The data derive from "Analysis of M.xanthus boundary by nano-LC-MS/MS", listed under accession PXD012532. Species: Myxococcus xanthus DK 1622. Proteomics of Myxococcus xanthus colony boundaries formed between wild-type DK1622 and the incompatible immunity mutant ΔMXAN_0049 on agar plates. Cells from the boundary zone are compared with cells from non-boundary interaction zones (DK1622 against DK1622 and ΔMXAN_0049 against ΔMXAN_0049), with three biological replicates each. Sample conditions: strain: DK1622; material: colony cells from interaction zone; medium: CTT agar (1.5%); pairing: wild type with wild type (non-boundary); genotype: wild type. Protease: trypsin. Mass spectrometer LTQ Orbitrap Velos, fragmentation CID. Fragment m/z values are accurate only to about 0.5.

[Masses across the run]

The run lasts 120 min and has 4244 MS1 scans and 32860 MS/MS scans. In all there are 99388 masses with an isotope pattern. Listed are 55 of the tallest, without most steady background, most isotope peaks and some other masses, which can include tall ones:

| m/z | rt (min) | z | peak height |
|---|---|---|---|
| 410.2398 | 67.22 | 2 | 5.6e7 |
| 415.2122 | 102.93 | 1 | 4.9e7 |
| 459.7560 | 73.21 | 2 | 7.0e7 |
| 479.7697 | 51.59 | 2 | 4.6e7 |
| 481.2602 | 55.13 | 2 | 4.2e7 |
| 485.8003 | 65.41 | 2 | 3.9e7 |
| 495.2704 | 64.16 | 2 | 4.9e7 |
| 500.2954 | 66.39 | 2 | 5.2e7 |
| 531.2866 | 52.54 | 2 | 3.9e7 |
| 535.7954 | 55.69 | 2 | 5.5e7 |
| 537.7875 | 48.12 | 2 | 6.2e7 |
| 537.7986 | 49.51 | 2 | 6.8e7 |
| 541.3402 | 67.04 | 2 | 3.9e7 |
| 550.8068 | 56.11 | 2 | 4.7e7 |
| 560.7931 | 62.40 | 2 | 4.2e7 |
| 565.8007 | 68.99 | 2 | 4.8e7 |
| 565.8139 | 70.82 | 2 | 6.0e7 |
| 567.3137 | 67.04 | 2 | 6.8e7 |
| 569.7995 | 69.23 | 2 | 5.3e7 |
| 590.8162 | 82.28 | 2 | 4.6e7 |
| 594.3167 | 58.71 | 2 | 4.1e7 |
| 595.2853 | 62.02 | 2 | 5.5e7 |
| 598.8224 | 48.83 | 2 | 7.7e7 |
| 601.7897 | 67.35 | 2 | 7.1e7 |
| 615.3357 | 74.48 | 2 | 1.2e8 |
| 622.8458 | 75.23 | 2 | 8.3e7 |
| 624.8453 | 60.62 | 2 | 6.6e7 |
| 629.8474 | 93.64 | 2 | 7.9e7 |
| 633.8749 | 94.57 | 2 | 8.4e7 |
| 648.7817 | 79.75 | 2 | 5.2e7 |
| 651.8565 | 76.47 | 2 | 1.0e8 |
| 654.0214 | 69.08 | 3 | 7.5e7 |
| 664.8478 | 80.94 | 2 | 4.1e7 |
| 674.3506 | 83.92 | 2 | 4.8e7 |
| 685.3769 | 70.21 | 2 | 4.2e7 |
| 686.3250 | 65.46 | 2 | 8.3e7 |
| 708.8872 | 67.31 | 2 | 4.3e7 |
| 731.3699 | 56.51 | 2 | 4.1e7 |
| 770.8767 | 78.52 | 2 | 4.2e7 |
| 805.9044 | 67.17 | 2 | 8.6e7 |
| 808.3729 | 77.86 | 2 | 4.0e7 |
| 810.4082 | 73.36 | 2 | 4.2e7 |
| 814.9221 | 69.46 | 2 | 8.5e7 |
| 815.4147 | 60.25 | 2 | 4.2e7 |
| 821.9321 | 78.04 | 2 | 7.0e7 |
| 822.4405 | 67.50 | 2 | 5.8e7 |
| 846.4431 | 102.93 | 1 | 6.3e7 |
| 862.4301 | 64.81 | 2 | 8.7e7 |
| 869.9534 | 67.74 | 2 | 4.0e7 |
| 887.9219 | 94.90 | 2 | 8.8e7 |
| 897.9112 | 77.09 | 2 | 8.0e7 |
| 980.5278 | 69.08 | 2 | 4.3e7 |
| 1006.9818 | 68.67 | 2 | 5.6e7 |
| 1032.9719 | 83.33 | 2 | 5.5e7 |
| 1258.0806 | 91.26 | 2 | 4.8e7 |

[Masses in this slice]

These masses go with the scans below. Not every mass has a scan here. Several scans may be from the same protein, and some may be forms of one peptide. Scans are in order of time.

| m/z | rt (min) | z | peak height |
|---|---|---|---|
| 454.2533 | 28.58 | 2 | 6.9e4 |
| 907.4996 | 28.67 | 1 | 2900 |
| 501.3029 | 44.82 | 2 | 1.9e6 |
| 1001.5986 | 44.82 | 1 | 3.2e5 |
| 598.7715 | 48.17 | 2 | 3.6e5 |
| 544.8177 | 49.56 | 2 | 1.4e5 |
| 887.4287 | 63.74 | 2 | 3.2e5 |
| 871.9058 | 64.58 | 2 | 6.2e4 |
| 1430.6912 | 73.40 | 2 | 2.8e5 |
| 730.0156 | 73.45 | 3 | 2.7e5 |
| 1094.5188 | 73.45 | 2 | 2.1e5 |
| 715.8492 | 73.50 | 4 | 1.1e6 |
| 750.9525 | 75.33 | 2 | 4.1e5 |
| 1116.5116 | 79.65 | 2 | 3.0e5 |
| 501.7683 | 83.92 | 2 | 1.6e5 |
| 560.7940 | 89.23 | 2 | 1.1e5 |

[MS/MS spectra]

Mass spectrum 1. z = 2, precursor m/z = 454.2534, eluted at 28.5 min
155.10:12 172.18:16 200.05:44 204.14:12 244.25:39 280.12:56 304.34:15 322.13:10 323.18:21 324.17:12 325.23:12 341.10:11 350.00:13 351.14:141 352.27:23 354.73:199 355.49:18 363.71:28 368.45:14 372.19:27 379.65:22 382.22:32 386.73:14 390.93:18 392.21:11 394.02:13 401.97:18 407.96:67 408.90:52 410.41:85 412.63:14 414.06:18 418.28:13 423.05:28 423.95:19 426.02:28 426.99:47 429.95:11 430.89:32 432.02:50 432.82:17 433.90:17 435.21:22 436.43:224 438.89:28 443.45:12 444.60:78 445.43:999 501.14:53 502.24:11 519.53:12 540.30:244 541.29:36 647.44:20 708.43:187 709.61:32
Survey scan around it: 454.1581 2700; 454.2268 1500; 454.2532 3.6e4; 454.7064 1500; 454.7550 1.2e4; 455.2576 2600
Ions assigned:
y2 +PK 244.25
y3 +Q 372.19
y5 +PA 540.30
y7 +PA 708.43
y7(2+) 354.73
b2 +QA 200.05
b3-NH3 280.12
b4-NH3 351.14
prec-H2O(2+) 445.43
b4-NH3 13C 352.27
y5 13C 541.29
y7 13C 709.61
Top hit: QAPAPAQPK
ID confidence: 0.98

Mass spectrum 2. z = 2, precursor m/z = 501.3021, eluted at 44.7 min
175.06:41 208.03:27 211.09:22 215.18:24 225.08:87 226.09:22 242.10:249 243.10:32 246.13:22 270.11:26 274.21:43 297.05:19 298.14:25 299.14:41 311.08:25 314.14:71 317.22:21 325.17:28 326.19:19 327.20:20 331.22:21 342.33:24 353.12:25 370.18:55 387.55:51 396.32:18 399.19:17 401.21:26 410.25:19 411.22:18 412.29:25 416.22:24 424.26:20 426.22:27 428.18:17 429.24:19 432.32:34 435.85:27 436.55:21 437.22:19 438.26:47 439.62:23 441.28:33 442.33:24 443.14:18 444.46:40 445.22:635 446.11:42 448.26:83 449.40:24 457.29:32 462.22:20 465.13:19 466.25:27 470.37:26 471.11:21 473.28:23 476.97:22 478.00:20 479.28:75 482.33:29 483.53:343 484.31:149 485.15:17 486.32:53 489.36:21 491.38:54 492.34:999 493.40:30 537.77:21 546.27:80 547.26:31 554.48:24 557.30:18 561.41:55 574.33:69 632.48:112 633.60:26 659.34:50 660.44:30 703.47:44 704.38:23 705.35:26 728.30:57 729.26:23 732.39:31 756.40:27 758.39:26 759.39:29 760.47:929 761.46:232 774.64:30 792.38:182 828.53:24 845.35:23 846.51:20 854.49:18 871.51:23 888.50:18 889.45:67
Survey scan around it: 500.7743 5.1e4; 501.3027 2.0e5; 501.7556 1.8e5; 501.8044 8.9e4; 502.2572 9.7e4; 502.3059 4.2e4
Ions assigned:
y2 +VK 246.13
y4 +TT 448.26
y5 +I 561.41
y6 +A 632.48
y7 +A 703.47
y8 +G 760.47
y9(2+) +Q 445.22
b2 +LQ 242.10
b3 +G 299.14
b4 +A 370.18
b5 +A 441.28
b8 +ITT 756.40
y9-NH3 871.51
b2-NH3 225.08
b4-NH3 353.12
prec-H2O(2+) 492.34
y4 13C 449.40
y6 13C 633.60
y7 13C 704.38
y8 13C 761.46
Top hit: LQGAAITTVK
ID confidence: 0.99

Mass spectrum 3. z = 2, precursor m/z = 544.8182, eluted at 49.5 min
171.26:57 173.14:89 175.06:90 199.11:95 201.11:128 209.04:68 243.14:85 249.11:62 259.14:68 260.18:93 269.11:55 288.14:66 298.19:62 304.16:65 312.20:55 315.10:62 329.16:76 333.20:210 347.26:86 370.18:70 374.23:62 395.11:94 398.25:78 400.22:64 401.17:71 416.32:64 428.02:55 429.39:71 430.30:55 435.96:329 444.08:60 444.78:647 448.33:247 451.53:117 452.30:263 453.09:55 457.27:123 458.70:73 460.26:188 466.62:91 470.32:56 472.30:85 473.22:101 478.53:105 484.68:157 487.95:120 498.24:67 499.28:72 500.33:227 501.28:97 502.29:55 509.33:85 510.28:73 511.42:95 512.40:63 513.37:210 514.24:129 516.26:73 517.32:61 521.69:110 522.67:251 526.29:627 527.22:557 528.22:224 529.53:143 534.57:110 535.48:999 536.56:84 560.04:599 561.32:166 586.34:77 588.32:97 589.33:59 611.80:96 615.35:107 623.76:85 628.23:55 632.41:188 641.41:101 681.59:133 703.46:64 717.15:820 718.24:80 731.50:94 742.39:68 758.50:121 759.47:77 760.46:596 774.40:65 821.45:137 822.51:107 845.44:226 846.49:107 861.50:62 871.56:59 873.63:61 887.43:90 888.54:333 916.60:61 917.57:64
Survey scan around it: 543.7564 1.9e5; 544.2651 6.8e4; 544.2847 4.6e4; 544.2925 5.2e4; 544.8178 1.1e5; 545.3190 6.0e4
Compared with scan 2, the neutral mass is about 87.03 Da heavier. The peaks in common include scan 2's y4, y5, y6, y7, y8 and y9(2+). Shifted by that mass: scan 2's b2 to 329.16 (b3 here), b4 to 457.27 (b5 here).
Ions assigned:
y3 +TVK 347.26
y4 +T 448.33
y5 +I 561.32
y6 +A 632.41
y7 +A 703.46
y8 +G 760.46
y9 +Q 888.54
y9(2+) 444.78
b2 +SL 201.11
b3 +Q 329.16
b5 +GA 457.27
b7 +AI 641.41
b8 +T 742.39
y6-NH3 615.35
y9-NH3 871.56
y9-H2O(2+) 435.96
b3-NH3 312.20
a2 173.14
a6 500.33
prec-H2O(2+) 535.48
Top hit: SLQGAAITTVK
ID confidence: 0.99

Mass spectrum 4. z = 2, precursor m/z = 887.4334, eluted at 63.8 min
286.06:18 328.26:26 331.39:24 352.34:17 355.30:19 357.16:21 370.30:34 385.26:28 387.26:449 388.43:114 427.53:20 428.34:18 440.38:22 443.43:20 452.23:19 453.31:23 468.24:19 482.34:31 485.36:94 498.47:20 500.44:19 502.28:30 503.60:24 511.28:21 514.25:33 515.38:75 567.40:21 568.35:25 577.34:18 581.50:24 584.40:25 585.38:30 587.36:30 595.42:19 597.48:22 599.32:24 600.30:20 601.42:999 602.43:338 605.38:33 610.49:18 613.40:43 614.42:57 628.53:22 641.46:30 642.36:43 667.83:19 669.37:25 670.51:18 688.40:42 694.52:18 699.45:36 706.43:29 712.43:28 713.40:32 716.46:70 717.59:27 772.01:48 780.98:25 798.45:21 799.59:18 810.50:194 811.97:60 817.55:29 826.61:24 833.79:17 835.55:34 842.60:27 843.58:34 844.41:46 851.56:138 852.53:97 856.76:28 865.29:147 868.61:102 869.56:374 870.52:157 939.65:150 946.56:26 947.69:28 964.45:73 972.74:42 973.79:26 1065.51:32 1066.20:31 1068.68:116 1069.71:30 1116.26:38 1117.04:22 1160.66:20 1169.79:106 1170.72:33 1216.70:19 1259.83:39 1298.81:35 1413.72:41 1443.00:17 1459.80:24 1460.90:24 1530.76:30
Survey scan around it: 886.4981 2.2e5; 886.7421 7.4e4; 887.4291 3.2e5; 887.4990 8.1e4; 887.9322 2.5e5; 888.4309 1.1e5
Ions assigned:
y5 515.38
y6 +V 614.42
y7 +V 713.40
y8 +P 810.50
y9 +E 939.65
y10 +E 1068.68
y11 +T 1169.79
y11(2+) 585.38
y12 +E 1298.81
y13 +D 1413.72
y14(2+) +F 780.98
b5 605.38
b6 +T 706.43
b7 +E 835.55
b8 +E 964.45
b10 +PV 1160.66
b13 +VAE 1459.80
b14 +A 1530.76
y6-NH3 597.48
b5-H2O 587.36
b6-H2O 688.40
b7-H2O 817.55
y10 13C 1069.71
y11 13C 1170.72
b13 13C 1460.90
Top hit: VNFDETEEPVVAEAPK
ID confidence: 0.99

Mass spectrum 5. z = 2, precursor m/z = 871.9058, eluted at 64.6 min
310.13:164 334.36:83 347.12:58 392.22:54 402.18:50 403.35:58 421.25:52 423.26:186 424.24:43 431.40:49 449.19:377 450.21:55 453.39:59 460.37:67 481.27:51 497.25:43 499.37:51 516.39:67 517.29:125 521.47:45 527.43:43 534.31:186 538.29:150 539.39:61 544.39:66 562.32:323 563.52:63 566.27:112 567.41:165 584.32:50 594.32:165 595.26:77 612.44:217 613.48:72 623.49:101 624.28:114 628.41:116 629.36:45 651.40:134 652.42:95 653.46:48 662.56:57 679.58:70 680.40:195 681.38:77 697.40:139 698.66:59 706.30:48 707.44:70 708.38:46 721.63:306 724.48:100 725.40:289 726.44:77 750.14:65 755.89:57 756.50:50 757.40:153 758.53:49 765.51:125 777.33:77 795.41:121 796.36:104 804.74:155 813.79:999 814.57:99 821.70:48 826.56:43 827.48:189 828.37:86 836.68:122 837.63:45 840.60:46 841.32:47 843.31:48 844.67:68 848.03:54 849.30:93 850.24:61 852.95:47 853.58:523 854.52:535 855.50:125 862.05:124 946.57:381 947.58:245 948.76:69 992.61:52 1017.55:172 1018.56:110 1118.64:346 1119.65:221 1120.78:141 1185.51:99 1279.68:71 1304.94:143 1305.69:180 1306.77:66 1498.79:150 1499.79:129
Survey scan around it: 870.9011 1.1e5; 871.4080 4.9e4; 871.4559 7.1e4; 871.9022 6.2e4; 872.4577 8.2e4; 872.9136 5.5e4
Ions assigned:
y7 849.30
y8 +P 946.57
y9 +A 1017.55
y10 +T 1118.64
y11 +W 1304.94
y12(2+) +H 721.63
y14(2+) +PS 813.79
b5 623.49
b6 +T 724.48
b7 +A 795.41
b6-H2O 706.30
b7-H2O 777.33
prec-H2O(2+) 862.05
y7 13C 850.24
y8 13C 947.58
y9 13C 1018.56
y10 13C 1119.65
Top hit: DPSHWTAPETFAPER picked at isotope +2
ID confidence: 0.99

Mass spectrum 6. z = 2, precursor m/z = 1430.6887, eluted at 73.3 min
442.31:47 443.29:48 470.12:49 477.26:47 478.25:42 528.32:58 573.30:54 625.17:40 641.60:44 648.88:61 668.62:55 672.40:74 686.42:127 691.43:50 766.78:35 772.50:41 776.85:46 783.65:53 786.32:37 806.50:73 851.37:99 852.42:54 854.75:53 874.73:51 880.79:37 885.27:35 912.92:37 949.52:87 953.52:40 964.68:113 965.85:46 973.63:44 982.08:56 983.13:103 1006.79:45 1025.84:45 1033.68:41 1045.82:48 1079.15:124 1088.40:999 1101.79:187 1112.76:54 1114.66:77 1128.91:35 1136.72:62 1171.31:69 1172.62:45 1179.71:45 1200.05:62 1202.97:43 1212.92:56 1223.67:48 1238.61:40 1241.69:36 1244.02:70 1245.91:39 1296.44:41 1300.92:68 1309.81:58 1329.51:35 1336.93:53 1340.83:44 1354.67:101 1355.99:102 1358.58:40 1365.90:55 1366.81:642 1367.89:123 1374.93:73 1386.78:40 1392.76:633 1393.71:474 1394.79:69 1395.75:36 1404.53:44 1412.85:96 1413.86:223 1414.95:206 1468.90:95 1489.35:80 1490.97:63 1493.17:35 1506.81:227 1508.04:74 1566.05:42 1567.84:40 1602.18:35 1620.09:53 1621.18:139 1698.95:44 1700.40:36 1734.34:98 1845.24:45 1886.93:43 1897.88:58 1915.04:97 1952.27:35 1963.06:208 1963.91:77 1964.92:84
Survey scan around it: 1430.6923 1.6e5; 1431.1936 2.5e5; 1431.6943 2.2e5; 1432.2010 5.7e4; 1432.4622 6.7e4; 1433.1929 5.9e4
Ions assigned:
y5 477.26
y7 +TI 691.43
y8 +C[Carbamidomethyl] 851.37
y9 +I 964.68
y10 +H 1101.79
y11 +H 1238.61
y13 +PG 1392.76
y14 +N 1506.81
y18 1963.06
y18(2+) 982.08
y20(2+) +PD 1088.40
y25(2+) 1366.81
b7 686.42
b12 1241.69
b13 +L 1354.67
b14 +N 1468.90
b15 +P 1566.05
y6-NH3 573.30
y20-H2O(2+) 1079.15
b12-H2O 1223.67
a5 442.31
y8 13C 852.42
y9 13C 965.85
y13 13C 1393.71
y18 13C 1963.91
Top hit: AGDIITDPDTEILNPGHHIC[Carbamidomethyl]TISEGGK
ID confidence: 0.99

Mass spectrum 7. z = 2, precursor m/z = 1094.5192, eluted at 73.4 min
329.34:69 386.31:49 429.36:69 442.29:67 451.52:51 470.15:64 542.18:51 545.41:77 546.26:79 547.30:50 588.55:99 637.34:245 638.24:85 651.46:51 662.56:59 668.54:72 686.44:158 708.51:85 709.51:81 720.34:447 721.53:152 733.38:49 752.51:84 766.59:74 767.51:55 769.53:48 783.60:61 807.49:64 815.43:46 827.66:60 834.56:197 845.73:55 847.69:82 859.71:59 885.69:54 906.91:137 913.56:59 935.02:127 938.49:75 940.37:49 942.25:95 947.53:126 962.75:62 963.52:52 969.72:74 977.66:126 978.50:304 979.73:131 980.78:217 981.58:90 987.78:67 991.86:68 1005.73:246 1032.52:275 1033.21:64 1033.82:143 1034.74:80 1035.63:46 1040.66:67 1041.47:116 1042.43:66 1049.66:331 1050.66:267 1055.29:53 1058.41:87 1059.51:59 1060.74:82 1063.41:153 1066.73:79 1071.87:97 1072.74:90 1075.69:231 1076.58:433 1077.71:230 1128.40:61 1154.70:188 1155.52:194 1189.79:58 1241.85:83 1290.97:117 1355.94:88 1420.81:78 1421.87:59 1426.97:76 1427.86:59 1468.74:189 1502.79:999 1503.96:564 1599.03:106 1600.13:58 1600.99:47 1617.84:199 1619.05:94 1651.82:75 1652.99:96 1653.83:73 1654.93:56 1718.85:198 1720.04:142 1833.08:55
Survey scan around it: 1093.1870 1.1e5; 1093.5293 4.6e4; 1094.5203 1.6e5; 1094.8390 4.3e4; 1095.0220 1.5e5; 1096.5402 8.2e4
Against scan 6, this peptide measures about 672.34 Da lighter. Shared peaks include that scan's b7 and b14. Moved by the same mass: scan 6's y10 to 429.36 (y3 here), y13 to 720.34 (y6 here), y14 to 834.56 (y7 here).
Ions assigned:
y3 +HIC[Carbamidomethyl] 429.36
y6 +PGH 720.34
y7 +N 834.56
y8 +L 947.53
y9 +I 1060.74
y10 +E 1189.79
y13 +PDT 1502.79
y14 +D 1617.84
y15 +T 1718.85
b7 686.44
b8 +P 783.60
b14 1468.74
b19(2+) 1005.73
b7-H2O 668.54
a4 329.34
a5 442.29
y6 13C 721.53
y13 13C 1503.96
y15 13C 1720.04
Top hit: AGDIITDPDTEILNPGHHIC[Carbamidomethyl]
ID confidence: 0.99

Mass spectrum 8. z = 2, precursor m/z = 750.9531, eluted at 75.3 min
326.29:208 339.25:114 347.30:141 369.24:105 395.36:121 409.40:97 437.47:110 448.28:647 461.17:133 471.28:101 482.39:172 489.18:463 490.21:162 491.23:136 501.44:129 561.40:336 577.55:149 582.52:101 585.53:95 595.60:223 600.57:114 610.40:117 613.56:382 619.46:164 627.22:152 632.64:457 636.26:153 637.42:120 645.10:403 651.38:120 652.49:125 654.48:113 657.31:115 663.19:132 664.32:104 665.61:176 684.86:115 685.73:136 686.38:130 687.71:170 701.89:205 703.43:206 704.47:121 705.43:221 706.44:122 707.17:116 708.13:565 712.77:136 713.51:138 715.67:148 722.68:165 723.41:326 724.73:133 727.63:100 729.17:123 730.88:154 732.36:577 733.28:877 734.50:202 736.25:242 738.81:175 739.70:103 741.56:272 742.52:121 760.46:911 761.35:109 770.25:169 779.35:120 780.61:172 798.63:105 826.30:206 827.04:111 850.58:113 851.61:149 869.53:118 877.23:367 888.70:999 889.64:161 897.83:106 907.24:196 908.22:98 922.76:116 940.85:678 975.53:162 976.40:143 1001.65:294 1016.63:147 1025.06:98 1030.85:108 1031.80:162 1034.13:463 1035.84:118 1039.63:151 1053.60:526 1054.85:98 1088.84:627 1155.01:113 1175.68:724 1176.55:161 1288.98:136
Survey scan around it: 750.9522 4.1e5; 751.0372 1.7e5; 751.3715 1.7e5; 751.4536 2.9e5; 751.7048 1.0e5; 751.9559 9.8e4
Against scan 3, this peptide measures about 412.27 Da heavier. The peaks in common include scan 3's y3, y4, y5, y6, y7, y8 and y9. Moved by the same mass: scan 3's b2 to 613.56 (b6 here), b3 to 741.56 (b7 here), b5 to 869.53 (b9 here), b7 to 1053.60 (b11 here).
Ions assigned:
y3 +TVK 347.30
y4 +T 448.28
y5 +I 561.40
y6 +A 632.64
y7 +A 703.43
y8 +G 760.46
y9 +Q 888.70
y10 +L 1001.65
y11 +S 1088.84
y12 +S 1175.68
y13 +L 1288.98
y13(2+) 645.10
b3 +VLL 326.29
b6 +SSL 613.56
b7 +Q 741.56
b8 +G 798.63
b9 +A 869.53
b11 +AI 1053.60
b4-H2O 395.36
b5-H2O 482.39
b7-H2O 723.41
b9-H2O 851.61
a6 585.53
y7 13C 704.47
b7 13C 742.52
y8 13C 761.35
y9 13C 889.64
y12 13C 1176.55
Top hit: VLLSSLQGAAITTVK
ID confidence: 0.99

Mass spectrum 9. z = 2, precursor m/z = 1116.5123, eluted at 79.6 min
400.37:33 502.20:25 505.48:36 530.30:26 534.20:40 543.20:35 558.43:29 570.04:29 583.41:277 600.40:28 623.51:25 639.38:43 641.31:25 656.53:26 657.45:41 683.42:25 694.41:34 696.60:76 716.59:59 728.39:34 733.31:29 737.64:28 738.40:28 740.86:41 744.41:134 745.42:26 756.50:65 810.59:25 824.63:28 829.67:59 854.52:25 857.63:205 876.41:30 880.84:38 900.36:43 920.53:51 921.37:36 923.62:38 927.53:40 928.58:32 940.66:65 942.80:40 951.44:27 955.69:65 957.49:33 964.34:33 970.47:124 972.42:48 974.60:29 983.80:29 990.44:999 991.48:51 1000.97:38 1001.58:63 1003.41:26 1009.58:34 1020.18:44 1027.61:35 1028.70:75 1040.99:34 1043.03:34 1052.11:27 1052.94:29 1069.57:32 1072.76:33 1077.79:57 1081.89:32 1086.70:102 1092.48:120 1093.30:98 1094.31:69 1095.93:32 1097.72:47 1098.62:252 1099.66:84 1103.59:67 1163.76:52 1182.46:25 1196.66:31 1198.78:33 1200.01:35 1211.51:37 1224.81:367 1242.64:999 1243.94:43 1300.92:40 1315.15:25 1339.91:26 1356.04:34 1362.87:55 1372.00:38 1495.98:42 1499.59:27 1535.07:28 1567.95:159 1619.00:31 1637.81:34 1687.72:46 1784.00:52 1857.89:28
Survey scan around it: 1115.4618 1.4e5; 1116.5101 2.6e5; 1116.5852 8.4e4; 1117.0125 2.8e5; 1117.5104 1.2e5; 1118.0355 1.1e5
Ions assigned:
y9 990.44
y10 +I 1103.59
b8 927.53
b11 +TTI 1242.64
b14 +PEV 1567.95
b16 +SE 1784.00
y9 13C 991.48
Top hit: IEGVDHEFTTIPEVSEDVTD
ID confidence: 0.75

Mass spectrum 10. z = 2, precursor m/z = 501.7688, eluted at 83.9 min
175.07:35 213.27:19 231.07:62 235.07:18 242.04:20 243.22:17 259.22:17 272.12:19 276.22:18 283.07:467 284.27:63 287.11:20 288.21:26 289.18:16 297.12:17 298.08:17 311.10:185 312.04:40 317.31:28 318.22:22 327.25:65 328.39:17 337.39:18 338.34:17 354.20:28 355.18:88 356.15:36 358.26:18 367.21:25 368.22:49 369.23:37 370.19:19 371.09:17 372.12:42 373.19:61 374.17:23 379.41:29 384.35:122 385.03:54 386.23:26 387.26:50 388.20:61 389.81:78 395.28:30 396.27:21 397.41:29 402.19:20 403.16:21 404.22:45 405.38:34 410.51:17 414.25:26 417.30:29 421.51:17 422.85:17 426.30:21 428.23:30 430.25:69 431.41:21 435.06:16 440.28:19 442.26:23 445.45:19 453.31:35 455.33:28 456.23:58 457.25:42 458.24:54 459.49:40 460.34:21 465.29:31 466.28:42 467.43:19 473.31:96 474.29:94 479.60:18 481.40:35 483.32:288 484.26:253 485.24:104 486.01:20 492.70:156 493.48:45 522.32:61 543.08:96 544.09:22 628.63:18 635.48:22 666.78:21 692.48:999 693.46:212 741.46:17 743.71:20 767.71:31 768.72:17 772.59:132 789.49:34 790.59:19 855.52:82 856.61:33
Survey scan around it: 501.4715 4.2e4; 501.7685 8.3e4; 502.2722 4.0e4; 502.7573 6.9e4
Ions assigned:
y4 522.32
y5 +L 635.48
y6 +G 692.48
y7 +Y 855.52
b2 +FY 311.10
b3 +G 368.22
b4 +L 481.40
a2 283.07
prec-H2O(2+) 492.70
y6 13C 693.46
Top hit: FYGLFLDK
ID confidence: 0.99

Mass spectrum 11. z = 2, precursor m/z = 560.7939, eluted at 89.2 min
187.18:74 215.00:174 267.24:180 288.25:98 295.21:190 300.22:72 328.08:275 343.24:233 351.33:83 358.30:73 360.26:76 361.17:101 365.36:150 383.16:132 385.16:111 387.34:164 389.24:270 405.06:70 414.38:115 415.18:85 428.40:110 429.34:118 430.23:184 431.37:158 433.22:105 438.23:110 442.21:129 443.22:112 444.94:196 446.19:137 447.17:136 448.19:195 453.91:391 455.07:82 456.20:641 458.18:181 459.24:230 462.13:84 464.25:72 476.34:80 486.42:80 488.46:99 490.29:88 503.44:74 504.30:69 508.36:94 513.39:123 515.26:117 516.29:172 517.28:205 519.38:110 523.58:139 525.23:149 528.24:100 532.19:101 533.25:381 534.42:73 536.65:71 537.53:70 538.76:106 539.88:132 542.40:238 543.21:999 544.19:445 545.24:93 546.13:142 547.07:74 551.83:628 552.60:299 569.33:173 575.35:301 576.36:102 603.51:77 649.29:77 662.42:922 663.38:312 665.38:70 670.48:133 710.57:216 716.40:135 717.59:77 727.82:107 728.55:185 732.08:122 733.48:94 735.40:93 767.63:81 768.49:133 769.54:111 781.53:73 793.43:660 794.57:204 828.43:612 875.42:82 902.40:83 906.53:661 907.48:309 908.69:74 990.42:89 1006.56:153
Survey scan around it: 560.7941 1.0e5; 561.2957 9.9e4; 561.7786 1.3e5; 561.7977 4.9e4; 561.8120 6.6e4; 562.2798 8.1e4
Ions assigned:
y2 +LR 288.25
y3 +T 389.24
y4 +W 575.35
y5 +S 662.42
y6 +M 793.43
y7 +L 906.53
y7(2+) 453.91
b2 +VD 215.00
b3 +L 328.08
b4 +M 459.24
b5-H2O 528.24
a2 187.18
a3 300.22
prec-H2O(2+) 551.83
y4 13C 576.36
y5 13C 663.38
y6 13C 794.57
y7 13C 907.48
Top hit: VDLMSWTLR
ID confidence: 0.99

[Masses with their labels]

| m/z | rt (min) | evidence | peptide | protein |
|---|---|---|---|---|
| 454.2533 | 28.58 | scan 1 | QAPAPAQPK | rpoA |
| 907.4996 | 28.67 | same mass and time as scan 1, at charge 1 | QAPAPAQPK | rpoA |
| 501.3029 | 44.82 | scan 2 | LQGAAITTVK | rpoA |
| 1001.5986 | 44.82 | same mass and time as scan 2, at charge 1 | LQGAAITTVK | rpoA |
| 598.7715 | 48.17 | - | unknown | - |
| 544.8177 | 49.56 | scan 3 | SLQGAAITTVK | rpoA |
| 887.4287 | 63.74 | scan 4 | VNFDETEEPVVAEAPK | rpoA |
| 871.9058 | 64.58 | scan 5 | DPSHWTAPETFAPER picked at isotope +2 | Cytochrome P450 family protein (Q1DBI0) |
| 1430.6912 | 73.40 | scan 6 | AGDIITDPDTEILNPGHHIC[Carbamidomethyl]TISEGGK | rpoA |
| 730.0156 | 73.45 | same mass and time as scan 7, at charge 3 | AGDIITDPDTEILNPGHHIC[Carbamidomethyl] | rpoA |
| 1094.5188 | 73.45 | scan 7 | AGDIITDPDTEILNPGHHIC[Carbamidomethyl] | rpoA |
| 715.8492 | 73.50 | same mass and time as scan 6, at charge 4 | AGDIITDPDTEILNPGHHIC[Carbamidomethyl]TISEGGK | rpoA |
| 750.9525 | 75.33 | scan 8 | VLLSSLQGAAITTVK | rpoA |
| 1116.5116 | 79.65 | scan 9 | IEGVDHEFTTIPEVSEDVTD (uncertain) | rpoA, if the peptide is right |
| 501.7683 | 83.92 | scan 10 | FYGLFLDK | Cytochrome P450 family protein (Q1DBI0) |
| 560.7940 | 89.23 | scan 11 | VDLMSWTLR | Cytochrome P450 family protein (Q1DBI0) |

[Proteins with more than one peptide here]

- Scans 1, 2, 3, 4, 6, 7 and 8: 7 peptides of DNA-directed RNA polymerase subunit alpha (rpoA, Q1D748). These scans cover residues 53-67, 119-145, 235-250 and 331-339 of its 340 residues. Scan 9 may belong here too.
- Scans 5, 10 and 11: 3 peptides of Cytochrome P450 family protein (MXAN_1743, Q1DBI0). These scans cover residues 220-227, 240-248 and 366-380 of its 478 residues.